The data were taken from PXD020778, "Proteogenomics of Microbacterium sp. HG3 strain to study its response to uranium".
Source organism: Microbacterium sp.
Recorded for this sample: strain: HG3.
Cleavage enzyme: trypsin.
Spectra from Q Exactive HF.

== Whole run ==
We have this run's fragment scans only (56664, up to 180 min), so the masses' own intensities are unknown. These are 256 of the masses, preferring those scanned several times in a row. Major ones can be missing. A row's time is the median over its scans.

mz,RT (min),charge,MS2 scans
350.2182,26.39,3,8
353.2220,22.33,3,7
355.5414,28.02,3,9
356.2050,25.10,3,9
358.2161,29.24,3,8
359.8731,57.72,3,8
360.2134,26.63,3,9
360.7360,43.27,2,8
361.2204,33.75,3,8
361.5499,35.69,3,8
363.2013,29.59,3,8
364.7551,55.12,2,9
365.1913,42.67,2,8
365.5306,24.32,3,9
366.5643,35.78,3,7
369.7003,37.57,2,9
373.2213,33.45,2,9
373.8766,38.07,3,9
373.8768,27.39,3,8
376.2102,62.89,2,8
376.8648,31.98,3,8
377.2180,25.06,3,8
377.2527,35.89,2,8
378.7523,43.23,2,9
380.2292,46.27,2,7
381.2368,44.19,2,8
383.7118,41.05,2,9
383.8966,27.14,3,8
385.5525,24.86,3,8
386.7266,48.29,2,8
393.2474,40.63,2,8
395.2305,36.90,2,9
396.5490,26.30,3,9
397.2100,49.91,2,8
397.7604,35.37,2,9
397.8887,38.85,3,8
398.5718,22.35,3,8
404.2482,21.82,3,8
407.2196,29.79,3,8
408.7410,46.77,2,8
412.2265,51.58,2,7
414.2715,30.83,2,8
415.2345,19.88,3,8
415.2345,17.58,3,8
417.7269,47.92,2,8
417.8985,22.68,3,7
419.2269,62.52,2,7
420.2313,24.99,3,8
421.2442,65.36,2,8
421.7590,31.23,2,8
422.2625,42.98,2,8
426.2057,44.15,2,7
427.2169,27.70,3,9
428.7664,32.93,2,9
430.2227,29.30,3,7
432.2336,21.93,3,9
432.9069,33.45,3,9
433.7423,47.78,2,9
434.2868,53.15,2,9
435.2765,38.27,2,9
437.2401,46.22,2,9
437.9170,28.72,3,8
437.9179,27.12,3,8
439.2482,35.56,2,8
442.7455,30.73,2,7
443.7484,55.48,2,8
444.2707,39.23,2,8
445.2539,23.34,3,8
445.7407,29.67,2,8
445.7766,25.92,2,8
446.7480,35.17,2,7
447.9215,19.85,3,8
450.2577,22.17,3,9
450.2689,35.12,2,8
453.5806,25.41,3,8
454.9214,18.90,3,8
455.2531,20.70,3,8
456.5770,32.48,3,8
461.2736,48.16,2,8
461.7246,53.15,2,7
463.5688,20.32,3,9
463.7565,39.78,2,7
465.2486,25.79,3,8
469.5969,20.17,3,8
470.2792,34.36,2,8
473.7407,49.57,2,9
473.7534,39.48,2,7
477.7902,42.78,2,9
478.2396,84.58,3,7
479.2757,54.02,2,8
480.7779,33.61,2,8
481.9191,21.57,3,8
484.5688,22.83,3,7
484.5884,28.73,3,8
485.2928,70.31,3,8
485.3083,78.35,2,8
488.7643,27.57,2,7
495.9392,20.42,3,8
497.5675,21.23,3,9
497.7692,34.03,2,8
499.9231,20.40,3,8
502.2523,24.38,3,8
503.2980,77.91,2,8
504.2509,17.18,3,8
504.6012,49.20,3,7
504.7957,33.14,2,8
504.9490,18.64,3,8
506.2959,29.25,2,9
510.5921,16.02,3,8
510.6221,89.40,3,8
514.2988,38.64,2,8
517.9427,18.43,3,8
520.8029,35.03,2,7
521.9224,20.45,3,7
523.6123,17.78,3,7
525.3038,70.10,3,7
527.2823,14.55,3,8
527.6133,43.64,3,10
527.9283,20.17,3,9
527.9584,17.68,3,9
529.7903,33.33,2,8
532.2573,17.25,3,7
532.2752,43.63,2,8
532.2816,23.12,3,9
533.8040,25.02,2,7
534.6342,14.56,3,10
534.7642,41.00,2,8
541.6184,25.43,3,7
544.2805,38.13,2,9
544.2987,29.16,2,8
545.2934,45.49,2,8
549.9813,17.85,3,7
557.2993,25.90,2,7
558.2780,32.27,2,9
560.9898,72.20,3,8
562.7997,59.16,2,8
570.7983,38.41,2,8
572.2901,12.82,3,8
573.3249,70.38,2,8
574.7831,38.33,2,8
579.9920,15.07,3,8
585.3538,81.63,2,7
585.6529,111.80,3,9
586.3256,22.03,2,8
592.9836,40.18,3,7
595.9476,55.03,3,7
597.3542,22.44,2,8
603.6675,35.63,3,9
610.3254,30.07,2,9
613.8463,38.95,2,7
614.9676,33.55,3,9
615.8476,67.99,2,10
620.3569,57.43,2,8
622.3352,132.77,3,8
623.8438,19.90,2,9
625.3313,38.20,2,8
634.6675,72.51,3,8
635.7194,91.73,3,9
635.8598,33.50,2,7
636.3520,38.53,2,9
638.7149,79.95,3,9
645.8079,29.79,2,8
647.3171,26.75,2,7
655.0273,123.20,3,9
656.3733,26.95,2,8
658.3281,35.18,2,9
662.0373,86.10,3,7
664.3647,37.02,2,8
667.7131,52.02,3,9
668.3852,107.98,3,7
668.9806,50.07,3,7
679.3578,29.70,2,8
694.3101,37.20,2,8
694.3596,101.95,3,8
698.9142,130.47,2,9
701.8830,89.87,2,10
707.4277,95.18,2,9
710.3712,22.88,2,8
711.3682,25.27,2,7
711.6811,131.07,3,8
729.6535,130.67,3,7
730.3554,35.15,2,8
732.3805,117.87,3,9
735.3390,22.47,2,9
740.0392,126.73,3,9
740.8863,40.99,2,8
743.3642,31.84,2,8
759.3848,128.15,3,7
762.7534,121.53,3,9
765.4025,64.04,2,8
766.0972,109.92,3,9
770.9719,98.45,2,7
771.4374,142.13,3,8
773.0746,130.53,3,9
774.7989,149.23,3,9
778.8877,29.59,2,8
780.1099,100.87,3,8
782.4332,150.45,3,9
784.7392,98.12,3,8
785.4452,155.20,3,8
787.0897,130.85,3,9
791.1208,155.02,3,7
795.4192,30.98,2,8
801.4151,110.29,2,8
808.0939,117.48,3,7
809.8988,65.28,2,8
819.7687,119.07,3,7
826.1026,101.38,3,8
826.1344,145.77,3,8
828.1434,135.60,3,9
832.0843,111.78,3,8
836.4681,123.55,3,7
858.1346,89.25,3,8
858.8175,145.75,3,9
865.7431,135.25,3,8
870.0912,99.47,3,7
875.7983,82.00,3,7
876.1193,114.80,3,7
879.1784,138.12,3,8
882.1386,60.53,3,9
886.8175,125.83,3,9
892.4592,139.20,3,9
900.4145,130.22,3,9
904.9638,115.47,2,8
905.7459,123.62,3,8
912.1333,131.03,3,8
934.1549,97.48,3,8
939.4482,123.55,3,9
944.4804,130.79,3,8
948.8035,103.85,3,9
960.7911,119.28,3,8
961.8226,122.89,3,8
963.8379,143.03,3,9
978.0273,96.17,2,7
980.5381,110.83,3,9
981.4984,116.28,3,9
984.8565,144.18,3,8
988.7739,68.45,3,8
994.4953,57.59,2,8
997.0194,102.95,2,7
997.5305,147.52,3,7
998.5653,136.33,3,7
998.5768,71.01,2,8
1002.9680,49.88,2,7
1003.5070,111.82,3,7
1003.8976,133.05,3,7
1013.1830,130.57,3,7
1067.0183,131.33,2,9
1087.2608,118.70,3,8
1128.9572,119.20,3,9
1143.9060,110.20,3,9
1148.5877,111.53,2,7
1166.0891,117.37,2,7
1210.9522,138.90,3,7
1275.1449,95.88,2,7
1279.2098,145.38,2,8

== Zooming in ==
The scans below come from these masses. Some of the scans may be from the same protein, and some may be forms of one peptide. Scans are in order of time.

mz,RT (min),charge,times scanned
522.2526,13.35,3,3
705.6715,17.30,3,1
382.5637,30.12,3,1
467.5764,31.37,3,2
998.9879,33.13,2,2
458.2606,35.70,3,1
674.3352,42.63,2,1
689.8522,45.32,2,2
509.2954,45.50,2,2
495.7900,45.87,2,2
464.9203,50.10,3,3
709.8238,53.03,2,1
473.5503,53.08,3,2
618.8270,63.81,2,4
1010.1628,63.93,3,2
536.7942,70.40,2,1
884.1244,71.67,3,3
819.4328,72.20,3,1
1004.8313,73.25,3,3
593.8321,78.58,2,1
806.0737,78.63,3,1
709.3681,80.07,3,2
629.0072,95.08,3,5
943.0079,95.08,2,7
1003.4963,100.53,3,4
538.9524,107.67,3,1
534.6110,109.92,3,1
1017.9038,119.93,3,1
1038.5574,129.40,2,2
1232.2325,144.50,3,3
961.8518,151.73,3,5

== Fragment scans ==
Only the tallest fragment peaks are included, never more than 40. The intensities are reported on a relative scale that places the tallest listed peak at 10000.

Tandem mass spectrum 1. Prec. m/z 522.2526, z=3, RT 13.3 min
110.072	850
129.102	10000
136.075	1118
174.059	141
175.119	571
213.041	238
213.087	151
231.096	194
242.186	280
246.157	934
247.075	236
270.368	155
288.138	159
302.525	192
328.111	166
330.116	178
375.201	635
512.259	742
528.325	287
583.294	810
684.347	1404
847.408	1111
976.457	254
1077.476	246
Annotation: 684.35 -> y6; 136.08 -> Y immonium; 847.41 -> y7; 246.16 -> y2; 110.07 -> H immonium; 583.29 -> y5; 512.26 -> y4; 375.20 -> y3; 175.12 -> y1; 242.19 -> b2; 976.46 -> y8; 1077.48 -> y9; 247.08 -> internal MD; 231.10 -> internal TE; 213.09 -> internal TE-H2O
Match: LKMDTEYTAHEAR (near certain)
Protein: Cell division initiation protein (NMQ05_02775, A0ACD4B890, Microbacterium maritypicum)

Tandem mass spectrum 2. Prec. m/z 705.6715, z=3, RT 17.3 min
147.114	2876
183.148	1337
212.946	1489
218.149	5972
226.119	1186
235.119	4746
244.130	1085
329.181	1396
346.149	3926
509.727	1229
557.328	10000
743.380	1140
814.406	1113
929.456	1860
Annotation: 557.33 -> y5; 218.15 -> y2; 235.12 -> b2; 346.15 -> b3-H2O; 147.11 -> y1; 929.46 -> y9; 329.18 -> y3-H2O; 244.13 -> internal DK
Match: HPEHEALEDKDAADPLEAK (very likely)
Protein: Succinate--CoA ligase [ADP-forming] subunit beta (sucC, A0AAD3X1V0, Microbacterium maritypicum)

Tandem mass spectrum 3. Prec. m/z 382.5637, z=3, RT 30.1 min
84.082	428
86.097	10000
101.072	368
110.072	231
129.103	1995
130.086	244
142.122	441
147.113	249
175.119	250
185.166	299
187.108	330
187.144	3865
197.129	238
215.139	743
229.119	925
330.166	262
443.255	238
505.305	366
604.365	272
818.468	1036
Annotation: 86.10 -> L/I immonium; 187.14 -> a2; 129.10 -> y1-H2O; 818.47 -> y7; 229.12 -> internal ID; 215.14 -> b2; 84.08 -> K-NH3 immonium; 505.31 -> y4; 604.37 -> y5; 330.17 -> internal TID; 147.11 -> y1; 130.09 -> y1-NH3; 197.13 -> b2-H2O; 443.26 -> b4
Match: ITIDVVETKK (near certain)
Protein: Cell division initiation protein (NMQ05_02775, A0ACD4B890, Microbacterium maritypicum)

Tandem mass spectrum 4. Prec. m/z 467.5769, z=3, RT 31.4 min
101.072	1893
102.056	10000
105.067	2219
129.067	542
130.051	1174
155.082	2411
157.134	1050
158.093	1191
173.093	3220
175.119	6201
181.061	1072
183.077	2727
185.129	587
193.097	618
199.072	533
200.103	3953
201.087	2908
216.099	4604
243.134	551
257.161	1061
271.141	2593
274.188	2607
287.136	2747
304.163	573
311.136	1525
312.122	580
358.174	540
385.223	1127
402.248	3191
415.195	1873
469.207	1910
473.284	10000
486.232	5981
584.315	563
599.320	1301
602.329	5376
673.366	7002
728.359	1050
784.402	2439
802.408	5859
Annotation: 102.06 -> E immonium; 473.28 -> y4; 673.37 -> y6; 175.12 -> y1; 486.23 -> b5; 802.41 -> y7; 602.33 -> y5; 216.10 -> b2; 200.10 -> internal QA; 173.09 -> internal EA-CO; 402.25 -> y3; 201.09 -> internal EA; 287.14 -> b3; 183.08 -> internal EA-H2O; 274.19 -> y2; 271.14 -> internal AQA; 784.40 -> y7-H2O; 469.21 -> b5-NH3; 101.07 -> Q immonium; 415.20 -> b4; 599.32 -> b6; 158.09 -> y1-NH3; 385.22 -> y3-NH3; 257.16 -> y2-NH3; 157.13 -> internal AI-CO; 728.36 -> b7; 185.13 -> internal AI; 584.32 -> y5-H2O; 243.13 -> internal IE; 199.07 -> b2-NH3
Match: SQAQAIEAEAQVR (near certain)
Protein: Cell division initiation protein (NMQ05_02775, A0ACD4B890, Microbacterium maritypicum)

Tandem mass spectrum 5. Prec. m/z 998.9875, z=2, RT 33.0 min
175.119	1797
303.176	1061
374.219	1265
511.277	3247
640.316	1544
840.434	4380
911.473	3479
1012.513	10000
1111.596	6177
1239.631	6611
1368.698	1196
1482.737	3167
Annotation: 1012.51 -> y9; 1239.63 -> y11; 1111.60 -> y10; 840.43 -> y7; 911.47 -> y8; 511.28 -> y4; 1482.74 -> y13; 175.12 -> y1; 640.32 -> y5; 374.22 -> y3; 1368.70 -> y12; 303.18 -> y2
Match: ITNDANEQVTASLEHAQR (near certain)
Protein: Cell division initiation protein (NMQ05_02775, A0ACD4B890, Microbacterium maritypicum)

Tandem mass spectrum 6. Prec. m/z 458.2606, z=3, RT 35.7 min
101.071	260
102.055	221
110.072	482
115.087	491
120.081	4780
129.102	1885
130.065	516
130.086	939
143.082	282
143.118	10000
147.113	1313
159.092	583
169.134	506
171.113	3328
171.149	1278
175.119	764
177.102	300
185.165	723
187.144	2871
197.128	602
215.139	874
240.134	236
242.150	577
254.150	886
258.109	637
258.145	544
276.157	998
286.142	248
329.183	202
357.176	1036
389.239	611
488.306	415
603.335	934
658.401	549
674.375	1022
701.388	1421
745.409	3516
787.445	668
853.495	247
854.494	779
Annotation: nothing assigned
Match: unassigned

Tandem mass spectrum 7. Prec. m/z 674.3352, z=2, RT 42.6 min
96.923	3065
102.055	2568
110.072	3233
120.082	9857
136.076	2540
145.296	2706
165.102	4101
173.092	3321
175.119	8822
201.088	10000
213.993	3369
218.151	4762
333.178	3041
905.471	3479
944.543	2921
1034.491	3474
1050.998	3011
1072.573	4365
Annotation: 201.09 -> b2; 218.15 -> y2; 173.09 -> a2; 333.18 -> y3; 102.06 -> a1
Match: EALESELTAAN(deam)AK (very likely)
Protein: Cell division initiation protein (NMQ05_02775, A0ACD4B890, Microbacterium maritypicum)

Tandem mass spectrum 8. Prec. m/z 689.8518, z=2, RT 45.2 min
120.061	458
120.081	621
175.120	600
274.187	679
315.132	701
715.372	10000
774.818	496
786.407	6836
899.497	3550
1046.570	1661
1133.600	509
Annotation: 715.37 -> y7; 786.41 -> y8; 899.50 -> y9; 1046.57 -> y10; 315.13 -> b4-H2O; 274.19 -> y2; 120.08 -> F immonium; 175.12 -> y1; 1133.60 -> y11
Match: GSTSFLAPASGEVR (near certain)

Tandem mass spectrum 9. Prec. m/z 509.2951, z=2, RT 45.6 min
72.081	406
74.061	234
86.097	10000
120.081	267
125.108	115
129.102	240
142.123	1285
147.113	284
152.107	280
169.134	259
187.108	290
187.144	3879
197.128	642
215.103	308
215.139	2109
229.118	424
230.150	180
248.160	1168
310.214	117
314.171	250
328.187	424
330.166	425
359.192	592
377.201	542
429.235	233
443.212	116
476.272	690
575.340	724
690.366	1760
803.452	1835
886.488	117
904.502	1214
Relative to scan 3, this peptide measures about 128.09 Da lighter. The peaks in common include scan 3's b2 and y1. Moved by the same mass: scan 3's y4 to 377.20 (y3 here), y5 to 476.27 (y4 here), y7 to 690.37 (y6 here).
Annotation: 86.10 -> L/I immonium; 187.14 -> a2; 215.14 -> b2; 803.45 -> y7; 690.37 -> y6; 904.50 -> y8; 248.16 -> y2; 575.34 -> y5; 476.27 -> y4; 197.13 -> b2-H2O; 359.19 -> y3-H2O; 377.20 -> y3; 330.17 -> internal TID; 229.12 -> internal ID; 328.19 -> internal IDV; 72.08 -> V immonium; 215.10 -> internal DV; 187.11 -> internal DV-CO; 147.11 -> y1; 314.17 -> internal DVV; 129.10 -> y1-H2O; 74.06 -> T immonium; 429.24 -> internal TIDV; 230.15 -> y2-H2O; 310.21 -> b3-H2O; 886.49 -> y8-H2O; 443.21 -> internal DVVE
Match: ITIDVVETK (near certain)
Protein: Cell division initiation protein (NMQ05_02775, A0ACD4B890, Microbacterium maritypicum)

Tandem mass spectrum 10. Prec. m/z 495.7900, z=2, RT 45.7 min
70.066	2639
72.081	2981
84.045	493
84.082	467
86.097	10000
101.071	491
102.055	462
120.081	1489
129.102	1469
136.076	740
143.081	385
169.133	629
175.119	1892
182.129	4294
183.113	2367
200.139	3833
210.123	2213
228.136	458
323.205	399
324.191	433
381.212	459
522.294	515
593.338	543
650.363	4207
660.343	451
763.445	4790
Annotation: 86.10 -> L/I immonium; 763.45 -> y7; 650.36 -> y6; 200.14 -> a2; 72.08 -> V immonium; 210.12 -> b2-H2O; 175.12 -> y1; 120.08 -> F immonium; 593.34 -> y5; 522.29 -> y4; 84.05 -> Q-NH3 immonium; 101.07 -> a1; 381.21 -> b4-NH3; 228.14 -> b2; 324.19 -> b3-NH3; 323.21 -> b3-H2O
Match: QVLGATFVR (near certain)

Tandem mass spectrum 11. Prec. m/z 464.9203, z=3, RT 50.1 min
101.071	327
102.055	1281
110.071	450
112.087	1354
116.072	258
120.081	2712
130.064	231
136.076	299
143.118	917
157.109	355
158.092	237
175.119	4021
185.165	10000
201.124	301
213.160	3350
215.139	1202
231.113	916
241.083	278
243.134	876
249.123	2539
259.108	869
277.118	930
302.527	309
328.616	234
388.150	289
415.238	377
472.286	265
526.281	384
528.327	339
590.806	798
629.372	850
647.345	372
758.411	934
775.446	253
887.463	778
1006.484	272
Annotation: 185.17 -> a2; 175.12 -> y1; 213.16 -> b2; 120.08 -> F immonium; 249.12 -> internal EF-CO; 112.09 -> R-NH3 immonium; 102.06 -> E immonium; 215.14 -> internal TL; 758.41 -> y6-NH3; 277.12 -> internal EF; 243.13 -> internal LE; 259.11 -> internal EF-H2O; 629.37 -> y5-NH3; 590.81 -> y9++; 887.46 -> y7-NH3; 526.28 -> y8++; 415.24 -> y3-NH3; 647.35 -> y10++; 157.11 -> y1-H2O; 528.33 -> y4-NH3; 472.29 -> internal TLTR; 775.45 -> y6; 158.09 -> y1-NH3
Match: VLEFEETLTRR (near certain)
Protein: Cell division initiation protein (NMQ05_02775, A0ACD4B890, Microbacterium maritypicum)

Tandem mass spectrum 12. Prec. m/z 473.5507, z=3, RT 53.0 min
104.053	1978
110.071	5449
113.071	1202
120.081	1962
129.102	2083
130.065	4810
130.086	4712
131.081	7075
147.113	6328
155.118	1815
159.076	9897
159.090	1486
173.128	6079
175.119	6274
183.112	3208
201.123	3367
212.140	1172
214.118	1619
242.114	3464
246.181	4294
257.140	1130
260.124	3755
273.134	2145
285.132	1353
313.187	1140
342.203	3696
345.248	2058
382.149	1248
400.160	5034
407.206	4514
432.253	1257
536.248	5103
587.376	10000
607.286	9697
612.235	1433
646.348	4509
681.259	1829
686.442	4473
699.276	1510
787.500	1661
Annotation: 607.29 -> y5; 175.12 -> y1; 110.07 -> H immonium; 536.25 -> y4; 400.16 -> b3; 407.21 -> y3; 104.05 -> M immonium; 120.08 -> F immonium; 681.26 -> b6-H2O; 699.28 -> b6; 612.24 -> b5; 285.13 -> b2; 382.15 -> b3-H2O; 257.14 -> a2
Match: HFDPDSLAETMR (near certain)

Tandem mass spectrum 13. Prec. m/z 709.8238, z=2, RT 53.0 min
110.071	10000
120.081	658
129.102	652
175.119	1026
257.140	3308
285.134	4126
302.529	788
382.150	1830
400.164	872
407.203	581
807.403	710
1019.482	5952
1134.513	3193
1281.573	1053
Same neutral mass as scan 12, in a different charge state and at about the same time. The peaks in common include scan 12's b2, b3, y1 and y3.
Annotation: 110.07 -> H immonium; 1019.48 -> y9; 285.13 -> b2; 257.14 -> a2; 1134.51 -> y10; 382.15 -> b3-H2O; 1281.57 -> y11; 175.12 -> y1; 400.16 -> b3; 807.40 -> y7; 120.08 -> F immonium; 407.20 -> y3
Match: HFDPDSLAETMR (near certain)

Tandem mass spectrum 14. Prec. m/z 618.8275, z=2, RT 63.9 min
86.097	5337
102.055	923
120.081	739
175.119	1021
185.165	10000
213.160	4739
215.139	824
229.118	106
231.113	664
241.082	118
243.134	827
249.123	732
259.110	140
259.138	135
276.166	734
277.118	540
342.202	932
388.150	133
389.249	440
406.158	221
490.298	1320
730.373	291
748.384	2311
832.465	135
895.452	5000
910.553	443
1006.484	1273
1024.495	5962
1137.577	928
Annotation: 185.17 -> a2; 1024.50 -> y8; 86.10 -> L/I immonium; 895.45 -> y7; 213.16 -> b2; 748.38 -> y6; 490.30 -> y4; 1006.48 -> y8-H2O; 175.12 -> y1; 342.20 -> b3; 1137.58 -> y9; 102.06 -> E immonium; 243.13 -> internal LE; 215.14 -> internal TL; 120.08 -> F immonium; 276.17 -> y2; 249.12 -> internal EF-CO; 277.12 -> internal EF; 389.25 -> y3; 730.37 -> y6-H2O; 406.16 -> internal EFE; 259.14 -> y2-NH3; 388.15 -> internal EFE-H2O
Match: VLEFEETLTR (near certain)
Protein: Cell division initiation protein (NMQ05_02775, A0ACD4B890, Microbacterium maritypicum)

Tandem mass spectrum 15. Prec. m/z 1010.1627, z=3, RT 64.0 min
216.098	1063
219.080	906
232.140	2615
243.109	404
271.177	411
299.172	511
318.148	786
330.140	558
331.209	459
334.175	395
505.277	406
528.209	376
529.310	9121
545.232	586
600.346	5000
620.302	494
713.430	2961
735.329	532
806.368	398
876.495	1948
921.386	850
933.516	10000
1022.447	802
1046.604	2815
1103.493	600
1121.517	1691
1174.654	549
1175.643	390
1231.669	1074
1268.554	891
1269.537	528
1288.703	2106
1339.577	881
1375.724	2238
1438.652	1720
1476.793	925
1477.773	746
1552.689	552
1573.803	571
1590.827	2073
Annotation: 933.52 -> y9; 529.31 -> y5; 600.35 -> y6; 713.43 -> y7; 1046.60 -> y10; 232.14 -> y2; 1375.72 -> y14; 1288.70 -> y13; 1590.83 -> y16; 876.50 -> y8; 1438.65 -> b14; 1121.52 -> b11; 1231.67 -> y12; 216.10 -> internal NT; 1476.79 -> y15; 219.08 -> internal M(ox)A; 1268.55 -> b12; 1339.58 -> b13; 921.39 -> b9; 1022.45 -> b10; 318.15 -> internal VM(ox)A; 1103.49 -> b11-H2O; 1573.80 -> y16-NH3; 330.14 -> internal SGGQ; 1552.69 -> b15; 1174.65 -> y11; 735.33 -> b7; 299.17 -> internal GQI; 620.30 -> b6; 331.21 -> y3; 271.18 -> b3; 505.28 -> b5; 243.11 -> internal GGQ; 806.37 -> b8; 334.18 -> internal IGY
Match: AKAAYDDADTVM(ox)AVNTSGGQIGYLAPTVGR (near certain)

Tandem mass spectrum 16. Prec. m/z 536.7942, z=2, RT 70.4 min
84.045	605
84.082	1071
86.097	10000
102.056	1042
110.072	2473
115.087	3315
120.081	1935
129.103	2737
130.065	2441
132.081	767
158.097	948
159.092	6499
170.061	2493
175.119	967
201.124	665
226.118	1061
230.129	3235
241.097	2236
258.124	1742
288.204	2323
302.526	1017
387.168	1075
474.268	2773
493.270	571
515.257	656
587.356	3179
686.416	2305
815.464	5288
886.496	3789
Annotation: 86.10 -> L/I immonium; 159.09 -> W immonium; 815.46 -> y7; 886.50 -> y8; 230.13 -> a2; 587.36 -> y5; 474.27 -> y4; 288.20 -> y2; 686.42 -> y6; 258.12 -> b2; 387.17 -> b3; 102.06 -> E immonium; 175.12 -> y1; 84.05 -> E-H2O immonium
Match: WAEVLGELR (near certain)

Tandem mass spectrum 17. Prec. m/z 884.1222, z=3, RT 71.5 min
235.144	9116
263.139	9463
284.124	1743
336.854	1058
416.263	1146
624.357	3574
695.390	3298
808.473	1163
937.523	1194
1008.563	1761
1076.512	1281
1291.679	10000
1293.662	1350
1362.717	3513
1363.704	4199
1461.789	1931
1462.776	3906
Annotation: 1291.68 -> y12; 263.14 -> b2; 235.14 -> a2; 624.36 -> y5; 1362.72 -> y13; 695.39 -> y6; 1461.79 -> y14; 1008.56 -> y9; 284.12 -> internal PAD; 1076.51 -> b11; 937.52 -> y8; 808.47 -> y7; 416.26 -> y3
Match: VYLGGADQGSQIVAPADAEIAAHIQR (very likely)

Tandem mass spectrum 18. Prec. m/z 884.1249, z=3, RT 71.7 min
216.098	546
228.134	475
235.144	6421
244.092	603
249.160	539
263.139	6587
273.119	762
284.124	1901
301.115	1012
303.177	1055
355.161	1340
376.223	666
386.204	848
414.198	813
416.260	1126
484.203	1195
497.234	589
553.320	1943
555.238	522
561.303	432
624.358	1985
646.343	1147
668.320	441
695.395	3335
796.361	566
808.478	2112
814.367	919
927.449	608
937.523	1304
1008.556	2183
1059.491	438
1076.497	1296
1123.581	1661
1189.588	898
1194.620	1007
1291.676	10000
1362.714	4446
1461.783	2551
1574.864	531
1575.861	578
Same precursor as scan 17 and at about the same time. Shared peaks include that scan's y5, y6, y7, y8, y9, y12, y13 and y14.
Annotation: 1291.68 -> y12; 263.14 -> b2; 235.14 -> a2; 1362.71 -> y13; 695.40 -> y6; 1461.78 -> y14; 1008.56 -> y9; 808.48 -> y7; 624.36 -> y5; 553.32 -> y4; 284.12 -> internal PAD; 1123.58 -> y10; 355.16 -> internal APAD; 937.52 -> y8; 1076.50 -> b11; 484.20 -> internal PADAE; 646.34 -> y12++; 416.26 -> y3; 303.18 -> y2; 301.12 -> internal DQG; 1194.62 -> y11; 1189.59 -> b12; 386.20 -> internal GSQI; 273.12 -> internal QGS; 376.22 -> b3; 244.09 -> internal DQ; 1575.86 -> y15 13C; 216.10 -> internal SQ; 1574.86 -> y15; 228.13 -> internal LGG; 561.30 -> b6
Match: VYLGGADQGSQIVAPADAEIAAHIQR (near certain)

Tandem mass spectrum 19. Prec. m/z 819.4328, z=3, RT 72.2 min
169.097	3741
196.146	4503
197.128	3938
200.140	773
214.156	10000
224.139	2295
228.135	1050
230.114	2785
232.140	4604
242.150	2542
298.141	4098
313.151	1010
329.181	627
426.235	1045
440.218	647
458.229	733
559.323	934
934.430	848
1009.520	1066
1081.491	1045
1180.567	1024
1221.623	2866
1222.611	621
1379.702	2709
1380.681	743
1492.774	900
Annotation: 214.16 -> a2; 232.14 -> y2; 298.14 -> internal PAE; 169.10 -> internal PA; 1221.62 -> y11; 1379.70 -> y13; 242.15 -> b2; 224.14 -> b2-H2O; 426.24 -> internal PSQL; 313.15 -> internal PSQ; 559.32 -> y5; 1492.77 -> y14
Match: QIPAEPSQLISAPDHDVVIVDGR (very likely)
Probably co-isolated: SAAVEVFGWDEATQK/2 at m/z 819.39, with 230.11 -> b3; 329.18 -> b4; 934.43 -> y8; 1081.49 -> y9; 1180.57 -> y10

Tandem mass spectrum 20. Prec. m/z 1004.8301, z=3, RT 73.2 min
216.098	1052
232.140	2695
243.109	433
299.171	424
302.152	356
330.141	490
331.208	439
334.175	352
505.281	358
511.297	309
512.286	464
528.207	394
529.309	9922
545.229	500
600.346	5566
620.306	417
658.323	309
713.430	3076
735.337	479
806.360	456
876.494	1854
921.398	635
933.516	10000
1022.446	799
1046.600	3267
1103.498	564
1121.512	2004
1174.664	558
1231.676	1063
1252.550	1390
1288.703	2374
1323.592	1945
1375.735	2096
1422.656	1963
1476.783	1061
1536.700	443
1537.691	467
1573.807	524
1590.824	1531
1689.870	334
Against scan 15, the neutral mass is about 16.00 Da lighter. The peaks in common include scan 15's y9, y10, y11, y12, y13, y14, y15 and y16. Shifted by that mass: scan 15's b12 to 1252.55, b13 to 1323.59, b14 to 1422.66, b15 to 1536.70.
Annotation: 933.52 -> y9; 529.31 -> y5; 600.35 -> y6; 1046.60 -> y10; 713.43 -> y7; 232.14 -> y2; 1288.70 -> y13; 1375.74 -> y14; 1121.51 -> b11; 1422.66 -> b14; 1323.59 -> b13; 876.49 -> y8; 1590.82 -> y16; 1252.55 -> b12; 1231.68 -> y12; 1476.78 -> y15; 216.10 -> internal NT; 1022.45 -> b10; 921.40 -> b9; 1103.50 -> b11-H2O; 1174.66 -> y11; 1573.81 -> y16-NH3; 330.14 -> internal SGGQ; 735.34 -> b7; 1537.69 -> b15 13C; 512.29 -> y5-NH3; 1536.70 -> b15; 331.21 -> y3; 243.11 -> internal GGQ; 299.17 -> internal GQI; 620.31 -> b6; 505.28 -> b5; 302.15 -> internal VMA; 334.18 -> internal IGY; 511.30 -> y5-H2O
Match: AKAAYDDADTVMAVNTSGGQIGYLAPTVGR (near certain)

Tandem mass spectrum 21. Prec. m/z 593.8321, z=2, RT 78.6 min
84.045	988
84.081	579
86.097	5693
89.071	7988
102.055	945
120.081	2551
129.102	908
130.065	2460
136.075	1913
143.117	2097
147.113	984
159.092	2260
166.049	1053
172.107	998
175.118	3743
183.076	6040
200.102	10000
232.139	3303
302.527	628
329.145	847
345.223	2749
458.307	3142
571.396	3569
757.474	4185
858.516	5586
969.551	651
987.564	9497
Annotation: 200.10 -> b2; 987.56 -> y8; 183.08 -> b2-NH3; 86.10 -> L/I immonium; 858.52 -> y7; 757.47 -> y6; 175.12 -> y1; 571.40 -> y5; 232.14 -> y2; 458.31 -> y4; 345.22 -> y3; 159.09 -> W immonium; 172.11 -> a2; 84.05 -> E-H2O immonium; 102.06 -> E immonium; 329.15 -> b3; 969.55 -> y8-H2O
Match: AQETWLLLGR (near certain)

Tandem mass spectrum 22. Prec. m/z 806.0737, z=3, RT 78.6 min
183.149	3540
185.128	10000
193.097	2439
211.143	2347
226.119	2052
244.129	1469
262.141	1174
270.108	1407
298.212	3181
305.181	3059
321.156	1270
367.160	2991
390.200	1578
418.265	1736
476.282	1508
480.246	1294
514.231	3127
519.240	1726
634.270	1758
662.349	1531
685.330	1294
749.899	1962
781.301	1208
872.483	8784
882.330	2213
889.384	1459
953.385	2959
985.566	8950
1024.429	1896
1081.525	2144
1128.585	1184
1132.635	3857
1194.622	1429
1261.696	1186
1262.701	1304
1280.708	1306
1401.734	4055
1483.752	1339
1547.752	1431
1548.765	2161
Annotation: 185.13 -> b2; 298.21 -> b3; 953.39 -> y9; 1548.77 -> y15 13C; 1024.43 -> y10; 634.27 -> y6; 519.24 -> y5; 390.20 -> y4; 244.13 -> y2-H2O; 889.38 -> y9-CH4SO; 1547.75 -> y15; 1262.70 -> b12-H2O 13C; 781.30 -> y7; 1261.70 -> b12-H2O; 262.14 -> y2
Match: AILAEYAHPLVTLAATM(ox)DEGADK (very likely)
Protein: Succinate--CoA ligase [ADP-forming] subunit beta (sucC, A0AAD3X1V0, Microbacterium maritypicum)

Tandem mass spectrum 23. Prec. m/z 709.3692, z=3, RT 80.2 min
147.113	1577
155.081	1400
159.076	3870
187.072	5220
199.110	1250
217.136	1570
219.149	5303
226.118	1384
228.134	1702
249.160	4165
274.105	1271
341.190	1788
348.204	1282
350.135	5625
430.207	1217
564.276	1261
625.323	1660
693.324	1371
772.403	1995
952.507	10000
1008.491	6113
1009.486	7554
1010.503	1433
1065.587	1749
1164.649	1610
Annotation: 187.07 -> b2; 159.08 -> a2; 772.40 -> y13++; 147.11 -> y1
Match: DAADPLEAKAKQHDLNYVK (toss-up)
Protein: a variant or close relative of Succinate--CoA ligase [ADP-forming] subunit beta (sucC, A0AAD3X1V0, Microbacterium maritypicum), if the peptide is right

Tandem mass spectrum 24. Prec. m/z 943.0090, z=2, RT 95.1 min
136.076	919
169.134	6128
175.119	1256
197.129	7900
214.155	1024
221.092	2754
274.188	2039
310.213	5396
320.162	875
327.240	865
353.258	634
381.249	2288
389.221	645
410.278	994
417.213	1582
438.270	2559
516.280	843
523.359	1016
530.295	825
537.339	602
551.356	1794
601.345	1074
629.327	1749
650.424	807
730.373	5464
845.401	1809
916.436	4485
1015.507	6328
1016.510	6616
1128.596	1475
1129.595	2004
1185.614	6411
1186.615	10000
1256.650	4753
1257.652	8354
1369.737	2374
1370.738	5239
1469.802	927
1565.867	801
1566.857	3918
Annotation: 1016.51 -> y9 13C; 1185.61 -> y11; 1015.51 -> y9; 730.37 -> y6; 310.21 -> internal PVL; 1256.65 -> y12; 916.44 -> y8; 221.09 -> b2; 438.27 -> internal PVLAG; 1369.74 -> y13; 381.25 -> internal PVLA; 274.19 -> y2; 1129.60 -> y10 13C; 845.40 -> y7; 551.36 -> internal PVLAGI; 629.33 -> y5; 417.21 -> b4; 1128.60 -> y10; 175.12 -> y1; 136.08 -> Y immonium; 320.16 -> b3; 516.28 -> b5; 1565.87 -> y15; 389.22 -> a4
Match: YGVPVLAGIVADTPEEVR (near certain)
Protein: Succinate--CoA ligase [ADP-forming] subunit beta (sucC, A0AAD3X1V0, Microbacterium maritypicum)

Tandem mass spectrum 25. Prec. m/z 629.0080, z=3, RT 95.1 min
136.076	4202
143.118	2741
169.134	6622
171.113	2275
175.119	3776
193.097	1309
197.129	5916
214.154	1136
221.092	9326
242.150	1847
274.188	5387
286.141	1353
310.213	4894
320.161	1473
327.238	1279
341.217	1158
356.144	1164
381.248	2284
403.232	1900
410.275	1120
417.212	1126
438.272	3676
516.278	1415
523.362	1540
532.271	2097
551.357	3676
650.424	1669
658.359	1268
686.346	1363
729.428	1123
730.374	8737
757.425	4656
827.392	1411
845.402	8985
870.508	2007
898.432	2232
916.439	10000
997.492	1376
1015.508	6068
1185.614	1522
The same neutral mass as scan 24, in a different charge state and at about the same time. Shared peaks include scan 24's b5, y1, y2, y6, y7, y8, y9 and y11.
Annotation: 916.44 -> y8; 221.09 -> b2; 845.40 -> y7; 730.37 -> y6; 169.13 -> internal VP-CO; 1015.51 -> y9; 197.13 -> internal VP; 274.19 -> y2; 310.21 -> internal PVL; 757.43 -> b8; 136.08 -> Y immonium; 175.12 -> y1; 438.27 -> internal PVLAG; 551.36 -> internal PVLAGI; 143.12 -> internal GI-CO; 381.25 -> internal PVLA; 171.11 -> internal GI; 898.43 -> y8-H2O; 532.27 -> y4; 870.51 -> b9; 403.23 -> y3; 242.15 -> internal LAG; 1185.61 -> y11; 320.16 -> b3; 516.28 -> b5; 827.39 -> y7-H2O; 997.49 -> y9-H2O; 286.14 -> internal VAD; 193.10 -> a2; 356.14 -> internal PEE; 341.22 -> internal VLAG; 417.21 -> b4; 729.43 -> a8
Match: YGVPVLAGIVADTPEEVR (near certain)
Protein: Succinate--CoA ligase [ADP-forming] subunit beta (sucC, A0AAD3X1V0, Microbacterium maritypicum)

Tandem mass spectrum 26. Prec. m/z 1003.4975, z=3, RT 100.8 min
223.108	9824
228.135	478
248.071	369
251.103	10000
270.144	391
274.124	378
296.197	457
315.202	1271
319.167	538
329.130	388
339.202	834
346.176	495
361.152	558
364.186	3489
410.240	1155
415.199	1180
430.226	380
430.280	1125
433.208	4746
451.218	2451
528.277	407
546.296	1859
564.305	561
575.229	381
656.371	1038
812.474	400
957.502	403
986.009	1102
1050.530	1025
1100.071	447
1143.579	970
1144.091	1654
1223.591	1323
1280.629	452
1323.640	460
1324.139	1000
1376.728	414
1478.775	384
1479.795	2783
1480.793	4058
Annotation: 251.10 -> b2; 223.11 -> a2; 433.21 -> b4-H2O; 364.19 -> b3; 451.22 -> b4; 546.30 -> b5-H2O; 430.28 -> y4; 656.37 -> y6; 564.31 -> b5; 361.15 -> internal SLC(cam); 346.18 -> b3-H2O; 812.47 -> y7; 274.12 -> internal LC(cam); 248.07 -> internal C(cam)S
Match: SYLSLC(cam)SVEGGMEIEELAVERPEALAR (very likely)
Protein: Succinate--CoA ligase [ADP-forming] subunit beta (sucC, A0AAD3X1V0, Microbacterium maritypicum)

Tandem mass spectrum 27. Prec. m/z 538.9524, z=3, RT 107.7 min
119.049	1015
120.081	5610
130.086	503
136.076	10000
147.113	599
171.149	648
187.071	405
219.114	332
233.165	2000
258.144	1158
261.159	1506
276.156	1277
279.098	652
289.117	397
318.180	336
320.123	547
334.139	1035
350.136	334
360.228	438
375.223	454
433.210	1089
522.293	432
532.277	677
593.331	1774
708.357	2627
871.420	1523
Annotation: 136.08 -> Y immonium; 120.08 -> F immonium; 708.36 -> y6; 233.17 -> a2; 593.33 -> y5; 871.42 -> y7; 261.16 -> b2; 276.16 -> y2; 258.14 -> y2-H2O; 433.21 -> internal DAFV; 334.14 -> internal DAF; 279.10 -> internal YD; 147.11 -> y1; 130.09 -> y1-NH3; 375.22 -> y3; 360.23 -> b3; 522.29 -> y4; 187.07 -> internal DA; 318.18 -> internal AFV; 350.14 -> internal YDA; 219.11 -> internal AF
Match: FIVVDGLYDAFVEK (near certain)

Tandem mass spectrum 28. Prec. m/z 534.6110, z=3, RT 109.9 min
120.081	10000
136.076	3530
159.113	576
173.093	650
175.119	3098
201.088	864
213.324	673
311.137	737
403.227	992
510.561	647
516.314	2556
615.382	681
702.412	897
Annotation: 120.08 -> F immonium; 136.08 -> Y immonium; 175.12 -> y1; 516.31 -> y4; 403.23 -> y3; 702.41 -> y6; 201.09 -> internal AE; 311.14 -> internal FY; 615.38 -> y5; 173.09 -> internal AE-CO
Match: IAEEFYFSVLLDR (very likely)
Protein: Succinate--CoA ligase [ADP-forming] subunit beta (sucC, A0AAD3X1V0, Microbacterium maritypicum)

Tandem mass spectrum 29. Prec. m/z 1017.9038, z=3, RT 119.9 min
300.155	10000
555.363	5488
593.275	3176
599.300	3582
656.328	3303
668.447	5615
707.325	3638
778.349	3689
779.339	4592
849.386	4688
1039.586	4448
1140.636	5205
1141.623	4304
Annotation: 300.16 -> internal ADL; 668.45 -> y6; 555.36 -> y5; 1140.64 -> y11; 1039.59 -> y10; 656.33 -> b7-H2O
Match: TSETLAAVSIPPSSTIQLLTANADLPIAVR picked at isotope +2 (toss-up)

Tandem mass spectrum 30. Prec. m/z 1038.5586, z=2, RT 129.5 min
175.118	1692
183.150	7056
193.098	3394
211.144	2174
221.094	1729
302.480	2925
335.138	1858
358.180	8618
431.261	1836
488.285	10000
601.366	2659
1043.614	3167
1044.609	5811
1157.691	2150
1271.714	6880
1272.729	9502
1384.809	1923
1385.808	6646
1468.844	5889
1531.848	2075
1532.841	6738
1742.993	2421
Annotation: 488.29 -> y6; 358.18 -> internal PIM(ox); 1271.71 -> y13; 193.10 -> a2; 1043.61 -> y11; 601.37 -> y7; 1531.85 -> y15; 1384.81 -> y14; 335.14 -> b3; 431.26 -> y5; 221.09 -> b2
Match: GYNPIM(ox)IDLSELLLGGGGIK (very likely)

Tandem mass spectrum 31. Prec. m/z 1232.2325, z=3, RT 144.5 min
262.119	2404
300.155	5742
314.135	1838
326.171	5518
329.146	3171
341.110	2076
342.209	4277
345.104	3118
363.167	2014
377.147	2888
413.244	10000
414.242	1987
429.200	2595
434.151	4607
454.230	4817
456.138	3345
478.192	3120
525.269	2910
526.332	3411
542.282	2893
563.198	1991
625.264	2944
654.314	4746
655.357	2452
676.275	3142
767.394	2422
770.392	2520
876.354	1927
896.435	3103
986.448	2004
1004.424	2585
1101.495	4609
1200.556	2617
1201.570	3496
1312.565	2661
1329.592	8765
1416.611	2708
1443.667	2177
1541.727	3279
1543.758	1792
Annotation: 413.24 -> b4; 1329.59 -> y12; 300.16 -> internal IDA; 326.17 -> internal PEV; 454.23 -> internal PEVQ; 1101.50 -> b10; 434.15 -> y4; 342.21 -> b3; 526.33 -> b5; 1541.73 -> b14; 329.15 -> internal QAE; 676.28 -> y6; 478.19 -> internal TNFD; 345.10 -> internal NDD; 525.27 -> internal PEVQA; 377.15 -> internal NFD; 1416.61 -> y13; 1312.57 -> y12-NH3; 1200.56 -> b11; 429.20 -> internal DALE; 1004.42 -> y9; 770.39 -> b7; 655.36 -> b6; 262.12 -> internal NF; 363.17 -> internal FTN; 986.45 -> b9; 563.20 -> y5; 876.35 -> y8; 314.14 -> internal SPE
Match: LIDALEDSEDVQNVFTNFDLSPEVQAELENDDA (near certain)

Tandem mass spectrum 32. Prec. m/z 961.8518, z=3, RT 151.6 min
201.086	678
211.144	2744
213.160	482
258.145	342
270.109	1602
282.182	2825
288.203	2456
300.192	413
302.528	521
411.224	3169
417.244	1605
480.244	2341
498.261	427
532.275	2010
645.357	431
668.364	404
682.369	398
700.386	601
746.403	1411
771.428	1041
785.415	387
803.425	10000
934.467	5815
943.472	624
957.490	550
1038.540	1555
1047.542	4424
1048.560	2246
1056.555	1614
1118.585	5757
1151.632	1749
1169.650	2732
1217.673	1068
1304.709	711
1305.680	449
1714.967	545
Annotation: 803.43 -> y7; 934.47 -> y8; 1118.59 -> y10; 1047.54 -> y9; 411.22 -> b4-H2O; 282.18 -> b3-H2O; 211.14 -> internal LP; 1169.65 -> b12; 288.20 -> y2; 1048.56 -> y20-NH3++; 532.28 -> y4; 1151.63 -> b12-H2O; 1056.56 -> b11; 417.24 -> y3; 1038.54 -> b11-H2O; 746.40 -> y6; 1217.67 -> y11; 771.43 -> b8; 1304.71 -> y12; 201.09 -> internal AE; 943.47 -> b10; 700.39 -> b7; 213.16 -> b2; 645.36 -> y5; 300.19 -> b3; 682.37 -> b7-H2O; 785.42 -> y7-H2O; 258.15 -> internal SVA
Match: LVSEGTLAGDILPIAESVAIMGTLDEIR (near certain)

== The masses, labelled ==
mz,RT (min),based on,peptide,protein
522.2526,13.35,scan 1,LKMDTEYTAHEAR,Cell division initiation protein (A0ACD4B890)
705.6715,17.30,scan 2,HPEHEALEDKDAADPLEAK,sucC
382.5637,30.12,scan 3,ITIDVVETKK,Cell division initiation protein (A0ACD4B890)
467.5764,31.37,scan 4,SQAQAIEAEAQVR,Cell division initiation protein (A0ACD4B890)
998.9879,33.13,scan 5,ITNDANEQVTASLEHAQR,Cell division initiation protein (A0ACD4B890)
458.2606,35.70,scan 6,unassigned,-
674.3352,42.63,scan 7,EALESELTAAN(deam)AK,Cell division initiation protein (A0ACD4B890)
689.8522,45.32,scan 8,GSTSFLAPASGEVR,-
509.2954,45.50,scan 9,ITIDVVETK,Cell division initiation protein (A0ACD4B890)
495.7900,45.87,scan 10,QVLGATFVR,-
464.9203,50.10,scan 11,VLEFEETLTRR,Cell division initiation protein (A0ACD4B890)
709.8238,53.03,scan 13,HFDPDSLAETMR,-
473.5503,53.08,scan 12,HFDPDSLAETMR,-
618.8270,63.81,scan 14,VLEFEETLTR,Cell division initiation protein (A0ACD4B890)
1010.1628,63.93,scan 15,AKAAYDDADTVM(ox)AVNTSGGQIGYLAPTVGR,-
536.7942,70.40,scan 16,WAEVLGELR,-
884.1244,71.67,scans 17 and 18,VYLGGADQGSQIVAPADAEIAAHIQR,-
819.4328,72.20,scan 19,QIPAEPSQLISAPDHDVVIVDGR,-
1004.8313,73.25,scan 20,AKAAYDDADTVMAVNTSGGQIGYLAPTVGR,-
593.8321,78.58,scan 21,AQETWLLLGR,-
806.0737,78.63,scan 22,AILAEYAHPLVTLAATM(ox)DEGADK,sucC
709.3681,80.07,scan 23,DAADPLEAKAKQHDLNYVK (uncertain),"a variant or close relative of sucC, if the peptide is right"
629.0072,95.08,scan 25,YGVPVLAGIVADTPEEVR,sucC
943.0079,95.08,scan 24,YGVPVLAGIVADTPEEVR,sucC
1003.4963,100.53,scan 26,SYLSLC(cam)SVEGGMEIEELAVERPEALAR,sucC
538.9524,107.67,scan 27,FIVVDGLYDAFVEK,-
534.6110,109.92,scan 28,IAEEFYFSVLLDR,sucC
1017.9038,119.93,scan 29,TSETLAAVSIPPSSTIQLLTANADLPIAVR picked at isotope +2 (uncertain),-
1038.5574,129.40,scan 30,GYNPIM(ox)IDLSELLLGGGGIK,-
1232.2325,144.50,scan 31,LIDALEDSEDVQNVFTNFDLSPEVQAELENDDA,-
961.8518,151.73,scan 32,LVSEGTLAGDILPIAESVAIMGTLDEIR,-

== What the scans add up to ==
- Scans 1, 3, 4, 5, 7, 9, 11 and 14: 8 peptides of Cell division initiation protein (NMQ05_02775, A0ACD4B890, Microbacterium maritypicum). These scans cover residues 87-99, 191-203, 262-272, 294-311, 325-337 and 454-463 of its 467 residues.
- Scans 2, 22, 24, 25, 26 and 28: 5 peptides of Succinate--CoA ligase [ADP-forming] subunit beta (sucC, A0AAD3X1V0, Microbacterium maritypicum). These scans cover residues 15-32, 96-108, 112-138, 219-237 and 359-381 of its 388 residues. Scan 23 may belong here too.